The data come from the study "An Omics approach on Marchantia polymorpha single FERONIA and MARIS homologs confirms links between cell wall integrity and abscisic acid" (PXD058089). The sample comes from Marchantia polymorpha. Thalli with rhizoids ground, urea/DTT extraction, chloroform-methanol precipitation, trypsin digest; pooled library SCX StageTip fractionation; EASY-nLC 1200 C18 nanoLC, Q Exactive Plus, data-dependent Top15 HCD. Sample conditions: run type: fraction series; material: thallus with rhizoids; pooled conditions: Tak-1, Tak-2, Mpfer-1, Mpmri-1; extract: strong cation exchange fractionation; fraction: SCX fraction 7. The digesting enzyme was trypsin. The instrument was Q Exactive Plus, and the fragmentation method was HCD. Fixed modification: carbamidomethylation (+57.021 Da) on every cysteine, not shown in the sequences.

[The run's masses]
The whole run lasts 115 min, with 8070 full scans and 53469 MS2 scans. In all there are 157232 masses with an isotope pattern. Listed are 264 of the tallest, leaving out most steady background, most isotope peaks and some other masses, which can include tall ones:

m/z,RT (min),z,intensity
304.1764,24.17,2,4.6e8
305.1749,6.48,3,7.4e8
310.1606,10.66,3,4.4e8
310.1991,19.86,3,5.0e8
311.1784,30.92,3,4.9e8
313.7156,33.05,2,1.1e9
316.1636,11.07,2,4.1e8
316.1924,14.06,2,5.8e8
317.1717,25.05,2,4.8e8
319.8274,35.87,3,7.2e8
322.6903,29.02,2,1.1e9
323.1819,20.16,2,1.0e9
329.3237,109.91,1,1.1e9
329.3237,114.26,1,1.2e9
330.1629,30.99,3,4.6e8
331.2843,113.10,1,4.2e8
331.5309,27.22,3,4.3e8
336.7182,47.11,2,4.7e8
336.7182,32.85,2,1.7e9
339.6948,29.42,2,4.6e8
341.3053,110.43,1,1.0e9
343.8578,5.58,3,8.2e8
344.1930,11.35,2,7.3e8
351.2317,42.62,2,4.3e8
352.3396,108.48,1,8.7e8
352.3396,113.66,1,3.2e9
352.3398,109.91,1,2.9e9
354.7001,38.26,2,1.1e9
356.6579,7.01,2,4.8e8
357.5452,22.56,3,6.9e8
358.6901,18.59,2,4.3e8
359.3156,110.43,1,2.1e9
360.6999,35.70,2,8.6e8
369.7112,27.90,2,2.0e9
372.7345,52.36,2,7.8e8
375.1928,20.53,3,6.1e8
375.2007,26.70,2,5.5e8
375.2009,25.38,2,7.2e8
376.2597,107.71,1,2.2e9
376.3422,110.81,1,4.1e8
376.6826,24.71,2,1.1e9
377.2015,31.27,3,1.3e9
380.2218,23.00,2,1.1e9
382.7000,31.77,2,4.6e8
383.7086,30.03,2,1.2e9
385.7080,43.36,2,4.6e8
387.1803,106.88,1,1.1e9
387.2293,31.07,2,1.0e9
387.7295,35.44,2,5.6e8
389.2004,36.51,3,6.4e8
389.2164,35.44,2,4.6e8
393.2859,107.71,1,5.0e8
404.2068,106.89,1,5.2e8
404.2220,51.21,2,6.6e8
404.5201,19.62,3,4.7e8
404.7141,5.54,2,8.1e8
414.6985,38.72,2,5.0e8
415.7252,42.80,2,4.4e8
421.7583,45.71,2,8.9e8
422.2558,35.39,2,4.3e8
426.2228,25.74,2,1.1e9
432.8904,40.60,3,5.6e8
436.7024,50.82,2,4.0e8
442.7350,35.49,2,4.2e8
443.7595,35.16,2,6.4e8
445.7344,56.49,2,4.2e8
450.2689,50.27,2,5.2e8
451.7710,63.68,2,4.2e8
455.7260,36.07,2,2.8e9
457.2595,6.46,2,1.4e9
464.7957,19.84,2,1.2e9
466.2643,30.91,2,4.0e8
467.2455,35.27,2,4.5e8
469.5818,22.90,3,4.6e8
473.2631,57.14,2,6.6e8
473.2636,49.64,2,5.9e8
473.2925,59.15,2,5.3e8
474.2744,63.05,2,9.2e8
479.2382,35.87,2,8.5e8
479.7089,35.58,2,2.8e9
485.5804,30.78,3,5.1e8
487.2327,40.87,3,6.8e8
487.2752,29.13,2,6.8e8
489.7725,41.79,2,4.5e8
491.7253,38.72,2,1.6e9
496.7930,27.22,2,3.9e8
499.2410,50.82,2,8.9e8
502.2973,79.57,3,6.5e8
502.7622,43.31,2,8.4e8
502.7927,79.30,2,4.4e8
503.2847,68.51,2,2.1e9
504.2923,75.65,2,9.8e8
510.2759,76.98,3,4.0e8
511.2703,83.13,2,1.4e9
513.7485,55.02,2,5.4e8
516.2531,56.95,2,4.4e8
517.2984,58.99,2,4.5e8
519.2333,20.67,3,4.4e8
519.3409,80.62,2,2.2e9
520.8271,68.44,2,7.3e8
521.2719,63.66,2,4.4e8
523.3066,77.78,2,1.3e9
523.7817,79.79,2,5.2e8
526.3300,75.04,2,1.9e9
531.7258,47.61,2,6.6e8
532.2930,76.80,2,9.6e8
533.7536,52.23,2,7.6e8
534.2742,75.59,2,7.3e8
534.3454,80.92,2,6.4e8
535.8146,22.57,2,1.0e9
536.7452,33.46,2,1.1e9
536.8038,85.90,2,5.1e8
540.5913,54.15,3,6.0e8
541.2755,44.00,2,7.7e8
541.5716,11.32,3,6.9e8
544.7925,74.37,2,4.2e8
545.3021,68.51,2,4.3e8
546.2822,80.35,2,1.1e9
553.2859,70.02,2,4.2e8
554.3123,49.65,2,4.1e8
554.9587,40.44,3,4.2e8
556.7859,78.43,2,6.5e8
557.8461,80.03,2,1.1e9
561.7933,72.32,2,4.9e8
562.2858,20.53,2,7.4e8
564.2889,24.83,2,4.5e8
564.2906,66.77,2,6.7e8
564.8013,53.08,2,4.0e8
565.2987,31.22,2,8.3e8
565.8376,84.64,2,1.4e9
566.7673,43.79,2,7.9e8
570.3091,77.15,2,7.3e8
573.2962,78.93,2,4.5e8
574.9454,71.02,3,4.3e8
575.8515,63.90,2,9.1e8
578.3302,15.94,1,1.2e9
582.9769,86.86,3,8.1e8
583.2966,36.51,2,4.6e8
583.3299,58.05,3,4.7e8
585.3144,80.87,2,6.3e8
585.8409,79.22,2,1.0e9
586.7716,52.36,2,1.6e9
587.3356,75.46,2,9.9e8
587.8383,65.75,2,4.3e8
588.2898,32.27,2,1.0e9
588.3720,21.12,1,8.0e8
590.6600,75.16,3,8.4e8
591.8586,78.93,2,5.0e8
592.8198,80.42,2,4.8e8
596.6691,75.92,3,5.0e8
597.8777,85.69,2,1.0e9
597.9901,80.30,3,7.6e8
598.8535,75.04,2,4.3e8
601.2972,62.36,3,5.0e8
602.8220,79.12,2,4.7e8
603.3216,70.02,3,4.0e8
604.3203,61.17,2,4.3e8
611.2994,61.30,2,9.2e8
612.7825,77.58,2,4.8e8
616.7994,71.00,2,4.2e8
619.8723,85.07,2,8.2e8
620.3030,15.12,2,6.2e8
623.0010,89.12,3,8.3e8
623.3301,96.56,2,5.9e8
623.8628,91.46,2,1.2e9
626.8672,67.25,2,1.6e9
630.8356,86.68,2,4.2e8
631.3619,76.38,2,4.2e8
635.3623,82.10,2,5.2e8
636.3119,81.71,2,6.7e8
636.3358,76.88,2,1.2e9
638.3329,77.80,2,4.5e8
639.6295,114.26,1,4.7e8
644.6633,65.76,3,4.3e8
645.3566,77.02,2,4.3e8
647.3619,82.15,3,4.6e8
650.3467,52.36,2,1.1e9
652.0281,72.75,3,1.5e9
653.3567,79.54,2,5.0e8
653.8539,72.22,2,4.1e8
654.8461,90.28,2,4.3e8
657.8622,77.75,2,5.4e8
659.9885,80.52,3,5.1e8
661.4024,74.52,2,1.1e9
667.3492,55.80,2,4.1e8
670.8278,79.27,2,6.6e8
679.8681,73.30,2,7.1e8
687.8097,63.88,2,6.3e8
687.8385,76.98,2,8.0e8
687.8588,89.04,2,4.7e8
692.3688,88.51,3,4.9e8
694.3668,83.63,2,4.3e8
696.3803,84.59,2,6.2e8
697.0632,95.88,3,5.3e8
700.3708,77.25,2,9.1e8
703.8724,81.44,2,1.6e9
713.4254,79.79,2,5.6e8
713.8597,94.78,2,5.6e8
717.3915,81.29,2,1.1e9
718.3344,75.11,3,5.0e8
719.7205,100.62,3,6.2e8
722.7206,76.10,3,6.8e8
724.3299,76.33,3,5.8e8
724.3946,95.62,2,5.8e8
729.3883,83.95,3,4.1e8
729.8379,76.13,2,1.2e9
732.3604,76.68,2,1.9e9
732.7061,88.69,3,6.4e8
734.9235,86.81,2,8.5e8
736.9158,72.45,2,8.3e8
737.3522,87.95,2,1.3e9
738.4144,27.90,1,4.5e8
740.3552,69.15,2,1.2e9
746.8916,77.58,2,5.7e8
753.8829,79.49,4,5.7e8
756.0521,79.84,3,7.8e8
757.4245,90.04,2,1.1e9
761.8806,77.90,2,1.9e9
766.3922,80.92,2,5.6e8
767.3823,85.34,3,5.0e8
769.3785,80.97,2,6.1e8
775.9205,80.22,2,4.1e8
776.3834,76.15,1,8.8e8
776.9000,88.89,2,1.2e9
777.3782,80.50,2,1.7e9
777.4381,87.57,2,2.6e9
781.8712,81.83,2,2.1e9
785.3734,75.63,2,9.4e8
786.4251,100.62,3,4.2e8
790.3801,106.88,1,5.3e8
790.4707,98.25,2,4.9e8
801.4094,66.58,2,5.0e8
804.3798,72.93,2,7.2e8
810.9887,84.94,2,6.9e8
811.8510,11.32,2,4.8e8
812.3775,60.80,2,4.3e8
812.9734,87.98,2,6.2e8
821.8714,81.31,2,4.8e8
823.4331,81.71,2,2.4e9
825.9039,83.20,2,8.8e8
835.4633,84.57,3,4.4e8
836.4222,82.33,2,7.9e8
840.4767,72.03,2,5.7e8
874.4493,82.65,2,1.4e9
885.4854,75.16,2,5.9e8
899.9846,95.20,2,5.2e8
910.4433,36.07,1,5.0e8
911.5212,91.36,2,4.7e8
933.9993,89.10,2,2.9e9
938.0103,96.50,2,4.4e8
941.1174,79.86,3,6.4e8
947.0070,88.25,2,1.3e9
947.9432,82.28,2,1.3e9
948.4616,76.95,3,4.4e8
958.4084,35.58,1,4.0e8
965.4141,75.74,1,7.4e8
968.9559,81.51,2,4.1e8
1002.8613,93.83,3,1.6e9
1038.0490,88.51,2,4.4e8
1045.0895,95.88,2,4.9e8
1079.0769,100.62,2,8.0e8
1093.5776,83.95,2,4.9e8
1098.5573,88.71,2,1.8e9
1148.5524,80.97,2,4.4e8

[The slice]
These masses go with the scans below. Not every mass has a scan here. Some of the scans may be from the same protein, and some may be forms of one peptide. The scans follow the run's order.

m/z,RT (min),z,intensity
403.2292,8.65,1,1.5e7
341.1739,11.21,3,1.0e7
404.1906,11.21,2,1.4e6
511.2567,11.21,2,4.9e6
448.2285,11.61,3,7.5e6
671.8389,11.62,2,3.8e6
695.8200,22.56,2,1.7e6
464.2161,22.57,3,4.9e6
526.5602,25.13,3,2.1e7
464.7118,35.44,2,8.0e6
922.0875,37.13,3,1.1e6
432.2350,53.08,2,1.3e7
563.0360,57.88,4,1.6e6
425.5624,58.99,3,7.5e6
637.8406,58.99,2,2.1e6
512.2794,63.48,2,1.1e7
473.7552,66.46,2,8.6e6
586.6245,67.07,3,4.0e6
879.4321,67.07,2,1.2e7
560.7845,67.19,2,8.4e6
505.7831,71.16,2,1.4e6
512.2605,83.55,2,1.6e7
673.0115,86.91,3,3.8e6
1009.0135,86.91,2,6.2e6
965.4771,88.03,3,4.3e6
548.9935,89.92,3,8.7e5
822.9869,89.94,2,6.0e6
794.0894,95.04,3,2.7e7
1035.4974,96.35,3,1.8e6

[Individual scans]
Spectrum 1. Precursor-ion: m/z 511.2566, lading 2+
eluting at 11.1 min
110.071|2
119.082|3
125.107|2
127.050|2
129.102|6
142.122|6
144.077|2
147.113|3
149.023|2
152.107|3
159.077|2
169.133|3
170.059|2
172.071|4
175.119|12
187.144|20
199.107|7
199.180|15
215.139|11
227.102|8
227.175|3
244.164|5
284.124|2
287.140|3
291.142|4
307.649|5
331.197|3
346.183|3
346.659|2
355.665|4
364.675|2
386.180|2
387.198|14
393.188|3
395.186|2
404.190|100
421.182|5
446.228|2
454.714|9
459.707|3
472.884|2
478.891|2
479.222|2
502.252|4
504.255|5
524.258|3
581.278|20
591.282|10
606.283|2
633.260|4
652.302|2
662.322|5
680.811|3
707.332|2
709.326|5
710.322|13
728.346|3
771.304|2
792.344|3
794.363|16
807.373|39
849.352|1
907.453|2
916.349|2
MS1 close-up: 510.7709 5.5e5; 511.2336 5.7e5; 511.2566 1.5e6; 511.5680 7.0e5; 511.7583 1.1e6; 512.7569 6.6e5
Proposed peptide: LTPEGHPDR [0.99]
Peaks accounted for:
H immonium: 110.071
y1: 175.119
a2: 187.144
int(TP): 199.107
b2: 215.139
int(PE): 227.102
int(PEG): 284.124
y5 2+: 291.142
y6-H2O 2+: 346.659
y6 2+: 355.665
y3: 387.198
y7-H2O 2+: 395.186
y7 2+: 404.190
int(PEGH): 421.182
y8 2+: 454.714
precursor-H2O 2+: 502.252
y4: 524.258
y5: 581.278
int(PEGHPD): 633.260
y6: 710.322
y7: 807.373

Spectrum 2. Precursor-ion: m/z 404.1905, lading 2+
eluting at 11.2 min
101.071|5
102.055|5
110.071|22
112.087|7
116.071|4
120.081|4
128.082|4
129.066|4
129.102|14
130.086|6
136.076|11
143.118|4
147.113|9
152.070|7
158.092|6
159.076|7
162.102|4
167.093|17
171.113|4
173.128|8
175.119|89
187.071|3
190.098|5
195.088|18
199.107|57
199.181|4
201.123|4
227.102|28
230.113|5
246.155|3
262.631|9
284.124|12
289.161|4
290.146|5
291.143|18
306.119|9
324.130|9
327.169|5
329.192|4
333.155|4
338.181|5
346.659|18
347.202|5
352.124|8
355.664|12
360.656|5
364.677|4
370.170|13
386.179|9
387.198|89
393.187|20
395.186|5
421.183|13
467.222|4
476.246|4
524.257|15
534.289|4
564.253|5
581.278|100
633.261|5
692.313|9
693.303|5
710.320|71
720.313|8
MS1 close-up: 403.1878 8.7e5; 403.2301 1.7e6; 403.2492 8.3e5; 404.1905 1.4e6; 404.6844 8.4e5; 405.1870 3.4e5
Against scan 1, the neutral mass is about 214.13 Da lighter. The two peak together, so the shorter may have broken off the longer in the ion source. Recurring here: scan 1's y1, y3, y4, y5, y5 2+, y6 and y6 2+.
Proposed peptide: PEGHPDR [0.99]
Peaks accounted for:
E immonium: 102.055
H immonium: 110.071
R-NH3 immonium: 112.087
y1-NH3: 158.092
int(EG-CO): 159.076
int(GH-CO): 167.093
y1: 175.119
int(EG): 187.071
int(GH): 195.088
a2: 199.107
b2: 227.102
y4 2+: 262.631
b3: 284.124
y2: 290.146
y5 2+: 291.143
int(EGH-H2O): 306.119
int(EGH): 324.130
y6-H2O 2+: 346.659
y6 2+: 355.664
y3-NH3: 370.170
y3: 387.198
a4: 393.187
precursor-H2O 2+: 395.186
b4: 421.183
y4: 524.257
y5-NH3: 564.253
y5: 581.278
b6: 633.261
y6-H2O: 692.313
y6: 710.320

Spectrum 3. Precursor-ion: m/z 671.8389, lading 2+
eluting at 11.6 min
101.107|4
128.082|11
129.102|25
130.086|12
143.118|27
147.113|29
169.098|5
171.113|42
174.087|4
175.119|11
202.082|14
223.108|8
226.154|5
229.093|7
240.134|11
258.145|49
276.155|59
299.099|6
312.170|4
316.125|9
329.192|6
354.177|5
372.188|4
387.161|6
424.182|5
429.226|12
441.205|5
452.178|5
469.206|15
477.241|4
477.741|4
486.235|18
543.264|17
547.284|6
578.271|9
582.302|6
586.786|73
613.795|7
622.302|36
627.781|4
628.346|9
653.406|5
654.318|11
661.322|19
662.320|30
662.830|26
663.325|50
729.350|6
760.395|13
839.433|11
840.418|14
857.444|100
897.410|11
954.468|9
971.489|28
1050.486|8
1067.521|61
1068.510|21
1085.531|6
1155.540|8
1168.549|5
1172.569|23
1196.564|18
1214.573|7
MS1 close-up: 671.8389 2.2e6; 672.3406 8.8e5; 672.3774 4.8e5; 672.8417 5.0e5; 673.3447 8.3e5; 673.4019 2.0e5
Proposed peptide: VASNNPVNRDEK [0.99]
Peaks accounted for:
K immonium: 101.107
y1-H2O: 129.102
y1-NH3: 130.086
a2: 143.118
y1: 147.113
b2: 171.113
int(SN-CO): 174.087
int(SN): 202.082
int(NN): 229.093
b3-H2O: 240.134
b3: 258.145
y2: 276.155
int(SNN): 316.125
b4-H2O: 354.177
b4: 372.188
int(ASNN): 387.161
y7 2+: 429.226
b5-NH3: 469.206
y8-H2O 2+: 477.241
y8-H2O 2+ iso1: 477.741
b5: 486.235
y9 2+: 543.264
y4: 547.284
y10-NH3 2+: 578.271
int(PVNRD): 582.302
y10 2+: 586.786
y11-NH3 2+: 613.795
y11 2+: 622.302
y5: 661.322
precursor-H2O 2+: 662.830
precursor-NH3 2+: 663.325
y6: 760.395
y7-H2O: 839.433
y7-NH3: 840.418
y7: 857.444
y8-NH3: 954.468
y8: 971.489
b10-NH3: 1050.486
b10: 1067.521
y9-NH3: 1068.510
y9: 1085.531
y10-NH3: 1155.540
y10: 1172.569
b11: 1196.564

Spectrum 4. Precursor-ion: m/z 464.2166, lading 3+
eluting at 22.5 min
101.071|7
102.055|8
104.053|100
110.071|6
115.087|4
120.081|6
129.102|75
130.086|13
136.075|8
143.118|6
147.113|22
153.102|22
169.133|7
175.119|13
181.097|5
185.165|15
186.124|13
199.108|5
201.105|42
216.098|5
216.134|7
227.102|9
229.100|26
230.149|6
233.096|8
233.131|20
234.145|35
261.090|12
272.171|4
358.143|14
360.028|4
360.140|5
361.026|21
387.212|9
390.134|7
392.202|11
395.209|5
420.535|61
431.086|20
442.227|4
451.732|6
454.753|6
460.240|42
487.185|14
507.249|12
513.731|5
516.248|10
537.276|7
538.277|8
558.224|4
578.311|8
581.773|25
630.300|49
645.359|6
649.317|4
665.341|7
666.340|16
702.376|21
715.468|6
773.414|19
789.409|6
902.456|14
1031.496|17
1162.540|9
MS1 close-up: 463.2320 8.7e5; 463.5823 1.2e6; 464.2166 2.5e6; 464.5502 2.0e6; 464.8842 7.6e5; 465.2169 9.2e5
Proposed peptide: MPMEEAGGKPESK [0.99]
Peaks accounted for:
E immonium: 102.055
M immonium: 104.053
y1-H2O: 129.102
y1-NH3: 130.086
y1: 147.113
int(GK): 186.124
int(PE-CO): 199.108
a2: 201.105
y2-H2O: 216.134
int(PE): 227.102
b2: 229.100
int(ME-CO): 233.096
y2: 234.145
int(ME): 261.090
int(PME): 358.143
b3: 360.140
y8 2+: 387.212
int(MEE): 390.134
y12 3+: 420.535
y4-H2O: 442.227
y9 2+: 451.732
y4: 460.240
int(PMEE): 487.185
y10-H2O 2+: 507.249
y10 2+: 516.248
int(PMEEA): 558.224
y11 2+: 581.773
y12 2+: 630.300
y6: 645.359
y7: 702.376
y8: 773.414
y9: 902.456
y10: 1031.496
y11: 1162.540

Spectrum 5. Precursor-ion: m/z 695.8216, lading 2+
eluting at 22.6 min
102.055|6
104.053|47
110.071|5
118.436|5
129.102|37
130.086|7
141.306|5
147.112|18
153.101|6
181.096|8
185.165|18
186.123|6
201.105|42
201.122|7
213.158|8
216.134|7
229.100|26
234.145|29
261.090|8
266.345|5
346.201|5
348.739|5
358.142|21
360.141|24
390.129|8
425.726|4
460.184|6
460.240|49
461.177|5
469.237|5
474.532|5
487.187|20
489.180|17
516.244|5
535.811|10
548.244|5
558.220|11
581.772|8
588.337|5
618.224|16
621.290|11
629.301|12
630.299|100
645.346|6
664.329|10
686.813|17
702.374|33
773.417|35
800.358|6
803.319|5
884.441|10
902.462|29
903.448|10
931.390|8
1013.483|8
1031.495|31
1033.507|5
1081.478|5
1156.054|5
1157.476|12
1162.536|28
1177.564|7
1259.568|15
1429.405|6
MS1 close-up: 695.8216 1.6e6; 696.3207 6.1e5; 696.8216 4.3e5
The same neutral mass as scan 4, in a different charge state and at about the same time. Shared peaks include scan 4's y7, y8, y9, y10, y10 2+, y11, y11 2+ and y12 2+.
Proposed peptide: MPMEEAGGKPESK [0.99]
Peaks accounted for:
E immonium: 102.055
M immonium: 104.053
y1-H2O: 129.102
y1-NH3: 130.086
y1: 147.112
int(GK): 186.123
a2: 201.105
y2-H2O: 216.134
b2: 229.100
y2: 234.145
int(ME): 261.090
int(PME): 358.142
b3: 360.141
int(MEE): 390.129
y4: 460.240
int(PMEE): 487.187
b4: 489.180
y10 2+: 516.244
int(PMEEA): 558.220
y11 2+: 581.772
y5: 588.337
b5: 618.224
y12-H2O 2+: 621.290
y12 2+: 630.299
y6: 645.346
precursor-H2O 2+: 686.813
y7: 702.374
y8: 773.417
y9-H2O: 884.441
y9: 902.462
b9: 931.390
y10-H2O: 1013.483
y10: 1031.495
b11: 1157.476
y11: 1162.536

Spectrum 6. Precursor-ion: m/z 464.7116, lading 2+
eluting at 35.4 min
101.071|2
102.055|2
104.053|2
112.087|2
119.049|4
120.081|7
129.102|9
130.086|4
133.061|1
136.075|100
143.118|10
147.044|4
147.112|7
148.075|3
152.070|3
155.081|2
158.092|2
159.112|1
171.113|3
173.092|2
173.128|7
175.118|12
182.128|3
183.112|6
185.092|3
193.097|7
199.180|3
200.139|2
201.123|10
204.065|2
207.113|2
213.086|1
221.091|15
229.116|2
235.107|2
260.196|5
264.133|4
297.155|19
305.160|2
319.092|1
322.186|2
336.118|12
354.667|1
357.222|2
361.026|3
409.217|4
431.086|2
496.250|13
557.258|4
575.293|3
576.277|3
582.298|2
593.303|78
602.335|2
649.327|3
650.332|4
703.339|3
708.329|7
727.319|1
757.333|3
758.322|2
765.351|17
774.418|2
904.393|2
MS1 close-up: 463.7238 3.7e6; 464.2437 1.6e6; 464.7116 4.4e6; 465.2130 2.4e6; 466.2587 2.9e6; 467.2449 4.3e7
Proposed peptide: YGDPSSFR [0.99]
Peaks accounted for:
R-NH3 immonium: 112.087
F immonium: 120.081
Y immonium: 136.075
y1-NH3: 158.092
y1: 175.118
int(PS): 185.092
a2: 193.097
int(SF-CO): 207.113
int(DP): 213.086
b2: 221.091
int(SF): 235.107
y5 2+: 297.155
y2-NH3: 305.160
y2: 322.186
b3: 336.118
y6 2+: 354.667
y3: 409.217
y4: 496.250
y5-H2O: 575.293
y5-NH3: 576.277
y5: 593.303
y6: 708.329
y7: 765.351

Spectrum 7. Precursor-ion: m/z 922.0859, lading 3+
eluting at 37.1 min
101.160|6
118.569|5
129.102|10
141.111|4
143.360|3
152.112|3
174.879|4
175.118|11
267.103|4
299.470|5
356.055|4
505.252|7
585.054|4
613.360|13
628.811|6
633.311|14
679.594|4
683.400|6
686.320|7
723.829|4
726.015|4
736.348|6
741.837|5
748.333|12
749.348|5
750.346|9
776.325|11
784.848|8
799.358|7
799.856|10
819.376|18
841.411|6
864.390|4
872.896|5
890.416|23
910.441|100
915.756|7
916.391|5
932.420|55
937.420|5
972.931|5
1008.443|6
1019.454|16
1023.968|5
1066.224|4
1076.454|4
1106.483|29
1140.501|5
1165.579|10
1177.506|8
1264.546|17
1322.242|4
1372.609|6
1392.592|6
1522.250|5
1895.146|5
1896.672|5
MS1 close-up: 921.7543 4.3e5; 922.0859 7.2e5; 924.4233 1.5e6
Proposed peptide: KEQVKPETSNDDGASASEAADQGAAMR as its M+1 isotope [0.99]
Peaks accounted for:
y1: 175.118
y5: 505.252
b5: 613.360
b11 2+: 628.811
y6: 633.311
b12 2+: 686.320
b14-NH3 2+: 741.837
y7: 748.333
b14 2+: 750.346
b15-H2O 2+: 784.848
y8: 819.376
b17-NH3 2+: 864.390
b17 2+: 872.896
y9: 890.416
precursor-H2O 3+: 915.756
b18 2+: 937.420
b19 2+: 972.931
b20 2+: 1008.443
y10: 1019.454
y11: 1106.483
y12: 1177.506
y13: 1264.546
y15: 1392.592

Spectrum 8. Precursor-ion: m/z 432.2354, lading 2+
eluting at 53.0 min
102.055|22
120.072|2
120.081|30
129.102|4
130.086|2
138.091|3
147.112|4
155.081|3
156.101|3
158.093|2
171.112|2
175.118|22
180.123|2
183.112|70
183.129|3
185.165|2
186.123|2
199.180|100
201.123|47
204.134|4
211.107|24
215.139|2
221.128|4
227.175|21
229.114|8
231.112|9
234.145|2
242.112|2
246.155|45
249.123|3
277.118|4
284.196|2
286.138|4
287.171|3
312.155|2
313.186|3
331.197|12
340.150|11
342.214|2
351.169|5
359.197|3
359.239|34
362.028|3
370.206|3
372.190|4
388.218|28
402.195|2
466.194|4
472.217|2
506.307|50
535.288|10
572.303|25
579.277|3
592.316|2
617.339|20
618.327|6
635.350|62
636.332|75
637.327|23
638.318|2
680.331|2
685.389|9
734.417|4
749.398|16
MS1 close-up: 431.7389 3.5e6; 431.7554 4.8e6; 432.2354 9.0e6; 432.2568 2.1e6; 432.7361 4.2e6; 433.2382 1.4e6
Proposed peptide: EVEFLAR [0.99]
Peaks accounted for:
a1: 102.055
F immonium: 120.081
y1-NH3: 158.093
y1: 175.118
a2: 201.123
b2-H2O: 211.107
y2: 246.155
int(EF-CO): 249.123
int(EF): 277.118
b3-H2O: 340.150
y3-NH3: 342.214
y6-NH3 2+: 359.197
y3: 359.239
y4: 506.307
y5-H2O: 617.339
y5-NH3: 618.327
y5: 635.350
y6: 734.417
Probable co-eluting peptide: LITFGPSK/2 at m/z 431.76, with y1 147.112, b2 227.175, y2 234.145, y3 331.197, y4 388.218, y5 535.288, y6 636.332

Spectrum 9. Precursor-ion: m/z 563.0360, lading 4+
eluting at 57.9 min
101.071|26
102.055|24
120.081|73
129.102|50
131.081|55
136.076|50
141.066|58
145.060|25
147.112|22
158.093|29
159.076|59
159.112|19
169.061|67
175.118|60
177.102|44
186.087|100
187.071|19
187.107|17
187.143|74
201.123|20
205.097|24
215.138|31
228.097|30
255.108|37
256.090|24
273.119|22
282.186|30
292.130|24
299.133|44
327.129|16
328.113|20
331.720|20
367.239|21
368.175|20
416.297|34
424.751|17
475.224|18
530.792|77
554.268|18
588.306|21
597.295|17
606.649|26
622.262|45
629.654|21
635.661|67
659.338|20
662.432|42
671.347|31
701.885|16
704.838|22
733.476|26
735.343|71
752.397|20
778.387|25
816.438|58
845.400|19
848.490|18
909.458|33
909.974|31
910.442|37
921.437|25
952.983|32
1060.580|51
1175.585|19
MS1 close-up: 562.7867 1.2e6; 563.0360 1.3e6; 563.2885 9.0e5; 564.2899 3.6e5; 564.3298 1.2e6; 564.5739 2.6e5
Proposed peptide: ANSASGEGATKVDPDDAVFLKR as its M+1 isotope [0.99]
Peaks accounted for:
E immonium: 102.055
F immonium: 120.081
int(SA-CO): 131.081
int(SA-H2O): 141.066
int(SG): 145.060
a2: 158.093
int(SA): 159.076
b2-NH3: 169.061
y1: 175.118
b2: 186.087
int(GE): 187.071
b3-H2O: 255.108
b3-NH3: 256.090
b3: 273.119
y4 2+: 282.186
b4-NH3: 327.129
int(DPD): 328.113
y5 2+: 331.720
y6 2+: 367.239
y3: 416.297
y7 2+: 424.751
y9 2+: 530.792
y10 2+: 588.306
y17 3+: 606.649
y18 3+: 635.661
y19 3+: 659.338
y5: 662.432
y12 2+: 701.885
y6: 733.476
y15 2+: 816.438
y7: 848.490
y18 2+: 952.983
y9: 1060.580

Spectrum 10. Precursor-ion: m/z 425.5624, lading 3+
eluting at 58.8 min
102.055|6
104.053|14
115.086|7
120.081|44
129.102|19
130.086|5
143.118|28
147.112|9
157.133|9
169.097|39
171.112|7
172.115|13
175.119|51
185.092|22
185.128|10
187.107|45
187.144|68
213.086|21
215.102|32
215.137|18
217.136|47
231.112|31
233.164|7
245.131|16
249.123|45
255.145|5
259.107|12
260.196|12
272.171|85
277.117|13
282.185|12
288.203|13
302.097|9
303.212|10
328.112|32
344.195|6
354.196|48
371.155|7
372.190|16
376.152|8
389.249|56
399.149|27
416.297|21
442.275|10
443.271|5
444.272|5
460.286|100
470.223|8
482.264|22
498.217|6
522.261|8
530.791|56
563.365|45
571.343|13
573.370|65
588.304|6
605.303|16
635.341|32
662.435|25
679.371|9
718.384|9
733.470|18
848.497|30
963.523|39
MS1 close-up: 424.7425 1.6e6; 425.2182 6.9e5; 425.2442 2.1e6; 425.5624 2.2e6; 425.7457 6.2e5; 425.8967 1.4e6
Proposed peptide: VDPDDAVFLKR [0.99]
Peaks accounted for:
F immonium: 120.081
y1: 175.119
a2: 187.107
b2: 215.102
y4 2+: 282.185
int(DDA): 302.097
y2: 303.212
int(DPD): 328.112
y9 3+: 354.196
int(PDDA): 399.149
y3: 416.297
y8 2+: 482.264
int(PDDAV): 498.217
y9 2+: 530.791
y4: 563.365
y10 2+: 588.304
y5: 662.435
y6: 733.470
y7: 848.497
y8: 963.523

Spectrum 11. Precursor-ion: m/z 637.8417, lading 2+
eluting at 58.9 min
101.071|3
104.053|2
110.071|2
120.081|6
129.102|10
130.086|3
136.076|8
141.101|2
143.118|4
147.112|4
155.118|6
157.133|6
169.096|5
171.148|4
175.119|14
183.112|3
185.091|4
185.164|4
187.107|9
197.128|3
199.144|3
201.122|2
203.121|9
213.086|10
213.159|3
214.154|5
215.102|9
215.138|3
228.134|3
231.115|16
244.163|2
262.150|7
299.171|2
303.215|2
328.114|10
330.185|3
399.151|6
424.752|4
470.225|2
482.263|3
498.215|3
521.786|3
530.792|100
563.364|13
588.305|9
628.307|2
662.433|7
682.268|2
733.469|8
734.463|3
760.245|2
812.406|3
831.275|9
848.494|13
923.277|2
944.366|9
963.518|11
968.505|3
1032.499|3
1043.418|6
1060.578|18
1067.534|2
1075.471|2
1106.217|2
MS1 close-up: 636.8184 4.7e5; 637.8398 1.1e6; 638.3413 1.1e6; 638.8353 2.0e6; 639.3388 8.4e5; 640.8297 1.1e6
The same neutral mass as scan 10, in a different charge state and at about the same time. Recurring here: scan 10's y4, y5, y6, y7, y8, y8 2+, y9 2+ and y10 2+.
Proposed peptide: VDPDDAVFLKR [0.99]
Peaks accounted for:
F immonium: 120.081
y1: 175.119
int(DP-CO): 185.091
a2: 187.107
int(DP): 213.086
b2: 215.102
y2: 303.215
int(DPD): 328.114
int(PDDA): 399.151
y7 2+: 424.752
y8 2+: 482.263
int(PDDAV): 498.215
y9-H2O 2+: 521.786
y9 2+: 530.792
y4: 563.364
y10 2+: 588.305
y5: 662.433
y6: 733.469
y7: 848.494
y8: 963.518
y9: 1060.578

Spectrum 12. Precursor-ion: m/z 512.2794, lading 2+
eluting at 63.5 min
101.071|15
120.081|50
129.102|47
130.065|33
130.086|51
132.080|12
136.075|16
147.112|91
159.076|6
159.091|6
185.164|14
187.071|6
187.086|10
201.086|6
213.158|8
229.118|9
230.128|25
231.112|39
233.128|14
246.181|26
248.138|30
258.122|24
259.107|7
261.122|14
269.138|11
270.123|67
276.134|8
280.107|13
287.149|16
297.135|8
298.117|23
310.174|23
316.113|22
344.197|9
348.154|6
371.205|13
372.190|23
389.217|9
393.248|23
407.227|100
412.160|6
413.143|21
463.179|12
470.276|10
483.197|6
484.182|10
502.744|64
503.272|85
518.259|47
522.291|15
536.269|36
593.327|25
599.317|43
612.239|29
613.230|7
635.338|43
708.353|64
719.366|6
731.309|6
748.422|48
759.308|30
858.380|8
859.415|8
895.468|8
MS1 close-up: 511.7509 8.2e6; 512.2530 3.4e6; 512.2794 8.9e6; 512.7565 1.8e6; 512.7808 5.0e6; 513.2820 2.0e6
Proposed peptide: QFLVEPYK [0.99]
Peaks accounted for:
a1: 101.071
F immonium: 120.081
y1-H2O: 129.102
y1-NH3: 130.086
Y immonium: 136.075
y1: 147.112
int(LV-CO): 185.164
int(LV): 213.158
int(VE): 229.118
int(PY-CO): 233.128
a2: 248.138
b2-H2O: 258.122
b2-NH3: 259.107
int(PY): 261.122
b2: 276.134
y2: 310.174
b3-H2O: 371.205
b3-NH3: 372.190
b3: 389.217
y3: 407.227
b4-H2O: 470.276
precursor-H2O 2+: 503.272
y4-H2O: 518.259
y4: 536.269
b5-H2O: 599.317
y5: 635.338
y6: 748.422
Probable co-eluting peptide: QWDAEFVK/2 at m/z 511.75, with y2 246.181, y3 393.248, y4 522.291, y5 593.327, y6 708.353

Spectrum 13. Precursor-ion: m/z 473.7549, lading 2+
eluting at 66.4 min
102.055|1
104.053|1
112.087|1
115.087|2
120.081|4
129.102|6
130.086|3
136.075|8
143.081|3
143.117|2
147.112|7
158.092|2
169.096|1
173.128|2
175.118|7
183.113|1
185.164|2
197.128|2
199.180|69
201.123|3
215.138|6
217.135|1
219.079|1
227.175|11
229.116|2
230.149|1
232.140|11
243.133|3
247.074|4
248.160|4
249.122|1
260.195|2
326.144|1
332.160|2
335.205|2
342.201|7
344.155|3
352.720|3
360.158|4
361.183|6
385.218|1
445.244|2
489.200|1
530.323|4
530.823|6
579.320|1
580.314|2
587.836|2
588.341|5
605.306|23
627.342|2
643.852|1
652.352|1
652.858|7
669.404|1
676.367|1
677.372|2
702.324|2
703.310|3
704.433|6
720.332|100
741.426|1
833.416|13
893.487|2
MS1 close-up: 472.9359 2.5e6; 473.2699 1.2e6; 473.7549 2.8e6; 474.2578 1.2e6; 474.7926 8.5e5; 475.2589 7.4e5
Proposed peptide: LIDMLEGR [0.99]
Peaks accounted for:
E immonium: 102.055
M immonium: 104.053
R-NH3 immonium: 112.087
y1-NH3: 158.092
y1: 175.118
a2: 199.180
int(ID-CO): 201.123
int(LE-CO): 215.138
int(DM-CO): 219.079
b2: 227.175
int(ID): 229.116
y2: 232.140
int(LE): 243.133
int(DM): 247.074
b3: 342.201
y3-NH3: 344.155
int(IDM): 360.158
y3: 361.183
int(DMLE): 489.200
y5: 605.306
y6-H2O: 702.324
y6-NH3: 703.310
y6: 720.332
y7: 833.416

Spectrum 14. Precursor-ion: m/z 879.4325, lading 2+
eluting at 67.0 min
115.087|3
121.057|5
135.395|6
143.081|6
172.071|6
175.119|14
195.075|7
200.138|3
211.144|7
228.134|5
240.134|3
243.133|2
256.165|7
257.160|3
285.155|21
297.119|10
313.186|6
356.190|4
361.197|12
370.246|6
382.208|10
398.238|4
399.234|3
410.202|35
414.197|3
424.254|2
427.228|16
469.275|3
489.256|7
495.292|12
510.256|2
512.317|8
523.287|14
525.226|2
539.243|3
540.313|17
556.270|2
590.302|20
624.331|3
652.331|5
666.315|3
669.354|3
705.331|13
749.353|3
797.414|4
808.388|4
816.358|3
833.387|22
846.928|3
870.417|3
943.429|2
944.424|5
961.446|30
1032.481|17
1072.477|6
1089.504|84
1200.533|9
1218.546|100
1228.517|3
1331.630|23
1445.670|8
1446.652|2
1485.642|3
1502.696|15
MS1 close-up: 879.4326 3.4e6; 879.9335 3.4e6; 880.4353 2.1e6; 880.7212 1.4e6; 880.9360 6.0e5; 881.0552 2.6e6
Proposed peptide: AALGNIEGAQQDTQWR [0.99]
Peaks accounted for:
a2: 115.087
b2: 143.081
int(GN): 172.071
y1: 175.119
int(NI-CO): 200.138
int(NI): 228.134
int(IE): 243.133
b3: 256.165
int(LGN): 285.155
b4: 313.186
int(ALGN): 356.190
y2: 361.197
int(LGNI): 398.238
a5: 399.234
b5-NH3: 410.202
int(GNIE): 414.197
b5: 427.228
y3: 489.256
a6: 512.317
b6-NH3: 523.287
b6: 540.313
y4: 590.302
b7-NH3: 652.331
y11 2+: 666.315
b7: 669.354
y5: 705.331
b9: 797.414
y14 2+: 808.388
y6-NH3: 816.358
y6: 833.387
precursor-H2O 2+: 870.417
y7-H2O: 943.429
y7-NH3: 944.424
y7: 961.446
y8: 1032.481
y9-NH3: 1072.477
y9: 1089.504
y10-H2O: 1200.533
y10: 1218.546
y11: 1331.630
y12: 1445.670
y13: 1502.696

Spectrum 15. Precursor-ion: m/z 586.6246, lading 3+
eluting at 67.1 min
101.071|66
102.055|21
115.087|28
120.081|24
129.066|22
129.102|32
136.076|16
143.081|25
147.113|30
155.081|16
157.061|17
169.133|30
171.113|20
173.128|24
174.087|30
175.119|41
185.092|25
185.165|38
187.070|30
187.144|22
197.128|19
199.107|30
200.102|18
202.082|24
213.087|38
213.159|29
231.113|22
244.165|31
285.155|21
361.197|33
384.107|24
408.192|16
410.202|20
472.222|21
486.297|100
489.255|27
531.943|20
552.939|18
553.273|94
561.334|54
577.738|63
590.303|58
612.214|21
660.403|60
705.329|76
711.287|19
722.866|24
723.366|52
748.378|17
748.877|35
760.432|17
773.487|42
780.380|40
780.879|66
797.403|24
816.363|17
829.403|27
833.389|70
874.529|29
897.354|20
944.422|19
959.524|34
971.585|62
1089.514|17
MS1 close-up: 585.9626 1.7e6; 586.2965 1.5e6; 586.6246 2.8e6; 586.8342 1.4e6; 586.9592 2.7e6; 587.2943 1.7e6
The same neutral mass as scan 14, in a different charge state and at about the same time. Shared peaks include scan 14's b2, y1, y2, y3, y4, y5, y6 and y9.
Proposed peptide: AALGNIEGAQQDTQWR [0.99]
Peaks accounted for:
Q immonium: 101.071
E immonium: 102.055
a2: 115.087
b2: 143.081
y1: 175.119
int(LGN): 285.155
y2: 361.197
y6-H2O 2+: 408.192
b5-NH3: 410.202
y3: 489.255
y4: 590.303
y5: 705.329
b9-NH3: 780.380
y6-NH3: 816.363
y6: 833.389
y7-NH3: 944.422
y9: 1089.514

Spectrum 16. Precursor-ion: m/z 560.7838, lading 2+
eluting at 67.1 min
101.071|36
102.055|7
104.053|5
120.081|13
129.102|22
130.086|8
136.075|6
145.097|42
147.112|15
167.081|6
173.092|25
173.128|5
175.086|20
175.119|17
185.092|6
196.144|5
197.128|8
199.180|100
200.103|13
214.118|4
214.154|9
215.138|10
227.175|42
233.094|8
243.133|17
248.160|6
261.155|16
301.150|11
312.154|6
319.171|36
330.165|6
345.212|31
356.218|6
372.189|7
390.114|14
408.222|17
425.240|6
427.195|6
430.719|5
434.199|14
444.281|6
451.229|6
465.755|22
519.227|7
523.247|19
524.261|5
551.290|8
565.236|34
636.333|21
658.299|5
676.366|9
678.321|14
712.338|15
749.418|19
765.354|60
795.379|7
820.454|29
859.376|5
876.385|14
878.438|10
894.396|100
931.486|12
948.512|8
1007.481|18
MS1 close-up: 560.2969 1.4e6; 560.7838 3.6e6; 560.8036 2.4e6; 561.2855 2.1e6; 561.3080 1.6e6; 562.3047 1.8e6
Proposed peptide: LLESIMDGSR [0.90]
Peaks accounted for:
E immonium: 102.055
M immonium: 104.053
y1: 175.119
a2: 199.180
int(LE-CO): 215.138
b2: 227.175
int(LE): 243.133
int(LES-H2O): 312.154
y3: 319.171
int(LES): 330.165
b3: 356.218
b4-H2O: 425.240
y4: 434.199
y5: 565.236
y6: 678.321
y7: 765.354
y8-H2O: 876.385
y8: 894.396
y9: 1007.481

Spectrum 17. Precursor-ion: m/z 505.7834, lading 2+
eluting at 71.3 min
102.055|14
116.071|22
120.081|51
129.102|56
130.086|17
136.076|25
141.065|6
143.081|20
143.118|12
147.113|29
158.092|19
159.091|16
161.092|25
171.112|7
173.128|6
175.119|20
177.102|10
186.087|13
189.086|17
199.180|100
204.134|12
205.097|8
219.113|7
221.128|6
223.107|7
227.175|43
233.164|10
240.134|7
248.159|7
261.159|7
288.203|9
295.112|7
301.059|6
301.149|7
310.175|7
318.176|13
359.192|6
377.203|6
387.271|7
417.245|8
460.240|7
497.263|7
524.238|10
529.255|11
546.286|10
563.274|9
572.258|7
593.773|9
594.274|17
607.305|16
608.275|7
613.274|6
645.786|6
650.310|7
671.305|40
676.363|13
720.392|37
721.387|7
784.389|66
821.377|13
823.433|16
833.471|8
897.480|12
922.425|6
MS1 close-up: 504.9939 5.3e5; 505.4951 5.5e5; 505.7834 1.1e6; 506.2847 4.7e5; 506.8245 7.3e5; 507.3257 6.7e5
Proposed peptide: LLIFM[Oxidation]ETK [0.99]
Peaks accounted for:
E immonium: 102.055
F immonium: 120.081
y1-H2O: 129.102
y1-NH3: 130.086
y1: 147.113
a2: 199.180
b2: 227.175
y2: 248.159
y3-H2O: 359.192
y3: 377.203
y4-CH4SO: 460.240
y4: 524.238
y5-CH4SO: 607.305
y5: 671.305
y6-CH4SO: 720.392
y6: 784.389
y7-CH4SO: 833.471
y7: 897.480

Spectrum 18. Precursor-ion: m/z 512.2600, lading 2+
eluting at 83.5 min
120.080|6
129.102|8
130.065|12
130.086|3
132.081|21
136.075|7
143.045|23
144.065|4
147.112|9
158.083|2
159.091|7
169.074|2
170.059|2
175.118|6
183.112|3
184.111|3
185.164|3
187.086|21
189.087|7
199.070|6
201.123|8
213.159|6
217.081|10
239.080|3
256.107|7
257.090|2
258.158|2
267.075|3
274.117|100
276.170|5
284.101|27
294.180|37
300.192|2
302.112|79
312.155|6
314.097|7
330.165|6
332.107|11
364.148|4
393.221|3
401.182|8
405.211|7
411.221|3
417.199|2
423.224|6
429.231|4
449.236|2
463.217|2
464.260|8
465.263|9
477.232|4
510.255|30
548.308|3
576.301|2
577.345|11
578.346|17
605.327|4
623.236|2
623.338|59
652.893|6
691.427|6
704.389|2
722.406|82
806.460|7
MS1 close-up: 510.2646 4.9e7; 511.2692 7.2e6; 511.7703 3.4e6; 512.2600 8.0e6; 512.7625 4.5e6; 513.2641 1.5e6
Proposed peptide: DWVLSEFK [0.99]
Peaks accounted for:
F immonium: 120.080
y1-H2O: 129.102
y1-NH3: 130.086
y1: 147.112
W immonium: 159.091
int(LS-H2O): 183.112
int(VL-CO): 185.164
int(LS): 201.123
int(VL): 213.159
a2: 274.117
y2-H2O: 276.170
b2-H2O: 284.101
y2: 294.180
int(VLS): 300.192
b2: 302.112
int(LSE-H2O): 312.155
int(LSE): 330.165
int(SEF): 364.148
b3: 401.182
y3-H2O: 405.211
y3: 423.224
int(VLSE): 429.231
int(LSEF): 477.232
y4: 510.255
y5-H2O: 605.327
y5: 623.338
y6-H2O: 704.389
y6: 722.406
Probable co-eluting peptide: DTDILAAFR/2 at m/z 511.27, with y1 175.118, b2 217.081, b3 332.107, y3 393.221, y4 464.260, y5 577.345

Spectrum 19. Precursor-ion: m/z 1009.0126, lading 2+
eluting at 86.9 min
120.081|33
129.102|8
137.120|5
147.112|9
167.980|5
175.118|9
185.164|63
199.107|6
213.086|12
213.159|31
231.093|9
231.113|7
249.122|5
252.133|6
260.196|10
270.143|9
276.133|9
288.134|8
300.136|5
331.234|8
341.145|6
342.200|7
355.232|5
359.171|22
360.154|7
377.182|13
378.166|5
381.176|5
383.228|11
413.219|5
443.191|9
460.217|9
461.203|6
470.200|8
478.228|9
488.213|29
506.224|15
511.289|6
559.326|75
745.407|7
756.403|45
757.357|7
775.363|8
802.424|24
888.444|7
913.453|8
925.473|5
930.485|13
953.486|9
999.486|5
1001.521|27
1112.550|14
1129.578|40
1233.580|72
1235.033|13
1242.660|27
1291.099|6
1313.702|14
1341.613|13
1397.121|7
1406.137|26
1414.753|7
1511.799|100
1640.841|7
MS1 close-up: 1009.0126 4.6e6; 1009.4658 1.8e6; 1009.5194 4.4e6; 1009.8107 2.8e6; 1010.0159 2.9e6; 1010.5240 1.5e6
Proposed peptide: AGFTEPTAIQAQGWPMALK [0.99]
Peaks accounted for:
F immonium: 120.081
y1-H2O: 129.102
y1: 147.112
int(PT): 199.107
int(FT-H2O): 231.113
int(FT): 249.122
int(PTA-H2O): 252.133
y2: 260.196
int(PTA): 270.143
b3: 276.133
int(PMA): 300.136
y3: 331.234
b4-H2O: 359.171
int(FTE-H2O): 360.154
b4: 377.182
int(FTE): 378.166
int(PTAI): 383.228
int(PMAL): 413.219
a5: 478.228
b5-H2O: 488.213
b5: 506.224
int(PTAIQ): 511.289
y5: 559.326
y6: 745.407
y14 2+: 756.403
b8: 775.363
y7: 802.424
b9: 888.444
y8-NH3: 913.453
y8: 930.485
y9: 1001.521
y10-NH3: 1112.550
y10: 1129.578
y11: 1242.660
y12: 1313.702
y13: 1414.753
y14: 1511.799
y15: 1640.841

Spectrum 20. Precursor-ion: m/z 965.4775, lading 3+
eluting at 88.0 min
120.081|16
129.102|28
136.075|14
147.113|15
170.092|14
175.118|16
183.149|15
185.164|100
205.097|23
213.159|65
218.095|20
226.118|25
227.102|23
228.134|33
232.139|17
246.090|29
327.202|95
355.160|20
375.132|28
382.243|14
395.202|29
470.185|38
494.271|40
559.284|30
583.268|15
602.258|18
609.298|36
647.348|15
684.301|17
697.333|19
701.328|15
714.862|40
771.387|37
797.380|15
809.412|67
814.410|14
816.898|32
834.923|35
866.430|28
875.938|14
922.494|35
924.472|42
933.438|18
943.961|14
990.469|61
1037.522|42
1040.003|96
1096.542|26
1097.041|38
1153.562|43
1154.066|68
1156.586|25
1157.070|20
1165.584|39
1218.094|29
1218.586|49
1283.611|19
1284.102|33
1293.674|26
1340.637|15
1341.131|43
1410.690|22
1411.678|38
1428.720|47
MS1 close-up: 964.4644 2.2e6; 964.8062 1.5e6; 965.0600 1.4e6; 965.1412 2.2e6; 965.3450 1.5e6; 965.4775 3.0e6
Proposed peptide: GLVTM[Oxidation]QGDTAGATRVSAPPLFSCTRER [0.55]
Peaks accounted for:
F immonium: 120.081
y1: 175.118
b17 2+: 816.898
y16 2+: 924.472
b10: 990.469
y20 2+: 1096.542
y20 2+ iso1: 1097.041
y9: 1165.584
b24 2+: 1218.094
b24 2+ iso1: 1218.586
y26-NH3 2+: 1410.690

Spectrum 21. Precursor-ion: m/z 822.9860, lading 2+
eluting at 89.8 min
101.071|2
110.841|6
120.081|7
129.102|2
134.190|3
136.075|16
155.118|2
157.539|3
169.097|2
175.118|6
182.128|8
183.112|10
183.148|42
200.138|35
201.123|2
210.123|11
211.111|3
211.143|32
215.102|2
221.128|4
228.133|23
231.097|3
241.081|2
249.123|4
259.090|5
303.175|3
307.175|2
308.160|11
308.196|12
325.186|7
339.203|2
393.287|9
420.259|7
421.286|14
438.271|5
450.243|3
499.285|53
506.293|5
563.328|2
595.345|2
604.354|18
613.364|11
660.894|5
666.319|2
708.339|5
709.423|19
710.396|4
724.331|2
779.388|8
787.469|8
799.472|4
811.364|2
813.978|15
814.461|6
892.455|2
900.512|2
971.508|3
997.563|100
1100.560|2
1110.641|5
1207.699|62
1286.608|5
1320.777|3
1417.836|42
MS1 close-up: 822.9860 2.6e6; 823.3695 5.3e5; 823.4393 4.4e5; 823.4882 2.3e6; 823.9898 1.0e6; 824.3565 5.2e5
Proposed peptide: QVPLPIPTSVPELVR [0.99]
Peaks accounted for:
a1: 101.071
y1: 175.118
int(PL-CO): 183.148
a2: 200.138
b2-H2O: 210.123
int(PL): 211.143
b2: 228.133
b3-H2O: 307.175
b3-NH3: 308.160
int(PLP): 308.196
b3: 325.186
b4-H2O: 420.259
b4: 438.271
y9 2+: 499.285
int(PIPTSV): 595.345
y11 2+: 604.354
y5: 613.364
y12 2+: 660.894
y13 2+: 709.423
precursor-H2O 2+: 813.978
y8: 900.512
y9: 997.563
y10: 1110.641
y11: 1207.699
y12: 1320.777
y13: 1417.836

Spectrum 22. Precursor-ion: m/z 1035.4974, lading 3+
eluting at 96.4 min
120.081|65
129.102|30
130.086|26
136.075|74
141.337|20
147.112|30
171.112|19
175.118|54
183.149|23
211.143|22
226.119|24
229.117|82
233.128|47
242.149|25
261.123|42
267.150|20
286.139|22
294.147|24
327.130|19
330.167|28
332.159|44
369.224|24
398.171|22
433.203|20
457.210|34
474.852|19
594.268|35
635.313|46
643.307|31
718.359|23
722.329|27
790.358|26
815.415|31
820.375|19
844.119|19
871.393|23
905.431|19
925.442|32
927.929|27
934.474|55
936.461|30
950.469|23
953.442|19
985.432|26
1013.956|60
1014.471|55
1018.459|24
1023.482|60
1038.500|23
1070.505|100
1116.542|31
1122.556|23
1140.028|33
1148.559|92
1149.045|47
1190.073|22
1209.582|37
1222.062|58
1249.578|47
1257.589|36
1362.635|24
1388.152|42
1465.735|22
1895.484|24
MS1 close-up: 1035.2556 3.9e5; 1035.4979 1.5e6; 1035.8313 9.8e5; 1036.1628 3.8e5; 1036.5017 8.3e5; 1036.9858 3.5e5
Proposed peptide: LDTPYAFGVIGDLGQTMDSVSTLQHYM[Oxidation]K as its M+1 isotope [0.99]
Peaks accounted for:
F immonium: 120.081
y1-H2O: 129.102
y1-NH3: 130.086
Y immonium: 136.075
y1: 147.112
int(IG): 171.112
b2: 229.117
int(PY-CO): 233.128
int(LQ): 242.149
int(PY): 261.123
int(IGD): 286.139
y2: 294.147
b3: 330.167
int(PYA): 332.159
int(TPYA): 433.203
y3: 457.210
y4: 594.268
int(PYAFGV): 635.313
b6-H2O: 643.307
y5: 722.329
b7-H2O: 790.358
y15 2+: 871.393
y25 3+: 925.442
y16 2+: 927.929
y7: 936.461
y17 2+: 985.432
y18 2+: 1013.956
y8: 1023.482
y19-CH4SO 2+: 1038.500
y19 2+: 1070.505
y21-CH4SO 2+: 1116.542
y9: 1122.556
y21-NH3 2+: 1140.028
y21 2+: 1148.559
y22-CH4SO 2+: 1190.073
y10: 1209.582
y22 2+: 1222.062
y23 2+: 1257.589

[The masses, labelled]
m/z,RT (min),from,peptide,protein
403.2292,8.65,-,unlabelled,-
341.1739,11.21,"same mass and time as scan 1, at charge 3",LTPEGHPDR,PB1 domain-containing protein (A0A176WRB9)
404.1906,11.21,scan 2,PEGHPDR,PB1 domain-containing protein (A0A176WRB9)
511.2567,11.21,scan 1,LTPEGHPDR,PB1 domain-containing protein (A0A176WRB9)
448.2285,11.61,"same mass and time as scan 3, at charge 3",VASNNPVNRDEK,PB1 domain-containing protein (A0A176WRB9)
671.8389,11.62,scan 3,VASNNPVNRDEK,PB1 domain-containing protein (A0A176WRB9)
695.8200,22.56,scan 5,MPMEEAGGKPESK,PB1 domain-containing protein (A0A176WRB9)
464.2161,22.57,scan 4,MPMEEAGGKPESK,PB1 domain-containing protein (A0A176WRB9)
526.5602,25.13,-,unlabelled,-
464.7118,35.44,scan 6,YGDPSSFR,RNA helicase (A0A176W1V5)
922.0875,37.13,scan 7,KEQVKPETSNDDGASASEAADQGAAMR as its M+1 isotope,PB1 domain-containing protein (A0A176WRB9)
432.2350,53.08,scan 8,EVEFLAR,RNA helicase (A0A176W1V5)
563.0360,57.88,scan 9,ANSASGEGATKVDPDDAVFLKR as its M+1 isotope,PB1 domain-containing protein (A0A176WRB9)
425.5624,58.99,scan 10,VDPDDAVFLKR,PB1 domain-containing protein (A0A176WRB9)
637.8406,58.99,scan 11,VDPDDAVFLKR,PB1 domain-containing protein (A0A176WRB9)
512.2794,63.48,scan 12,QFLVEPYK,RNA helicase (A0A176W1V5)
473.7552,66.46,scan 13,LIDMLEGR,RNA helicase (A0A176W1V5)
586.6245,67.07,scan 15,AALGNIEGAQQDTQWR,PB1 domain-containing protein (A0A176WRB9)
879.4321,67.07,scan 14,AALGNIEGAQQDTQWR,PB1 domain-containing protein (A0A176WRB9)
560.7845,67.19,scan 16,LLESIMDGSR,RNA helicase (A0A176W1V5)
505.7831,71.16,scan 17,LLIFM[Oxidation]ETK,RNA helicase (A0A176W1V5)
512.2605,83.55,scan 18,DWVLSEFK,RNA helicase (A0A176W1V5)
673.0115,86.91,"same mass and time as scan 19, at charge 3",AGFTEPTAIQAQGWPMALK,RNA helicase (A0A176W1V5)
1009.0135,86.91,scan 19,AGFTEPTAIQAQGWPMALK,RNA helicase (A0A176W1V5)
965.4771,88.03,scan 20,GLVTM[Oxidation]QGDTAGATRVSAPPLFSCTRER (uncertain),"RNA helicase (A0A176W1V5), if the peptide is right"
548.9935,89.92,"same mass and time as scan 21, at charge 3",QVPLPIPTSVPELVR,PB1 domain-containing protein (A0A176WRB9)
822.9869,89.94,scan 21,QVPLPIPTSVPELVR,PB1 domain-containing protein (A0A176WRB9)
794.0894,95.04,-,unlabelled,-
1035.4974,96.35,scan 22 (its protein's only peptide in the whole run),LDTPYAFGVIGDLGQTMDSVSTLQHYM[Oxidation]K as its M+1 isotope,Purple acid phosphatase (A0A176WL59) (rests on one peptide)

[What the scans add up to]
- Scans 1, 2, 3, 4, 5, 7, 9, 10, 11, 14, 15 and 21: 9 peptides of PB1 domain-containing protein (AXG93_2528s2100, A0A176WRB9). These scans cover residues 76-97, 127-135, 217-232, 316-327, 433-447, 609-621 and 725-751 of its 965 residues.
- Scans 6, 8, 12, 13, 16, 17, 18 and 19: 8 peptides of RNA helicase (AXG93_1440s1000, A0A176W1V5). These scans cover residues 106-113, 239-257, 355-362, 412-426, 459-476 and 506-513 of its 701 residues. Scan 20 may belong here too.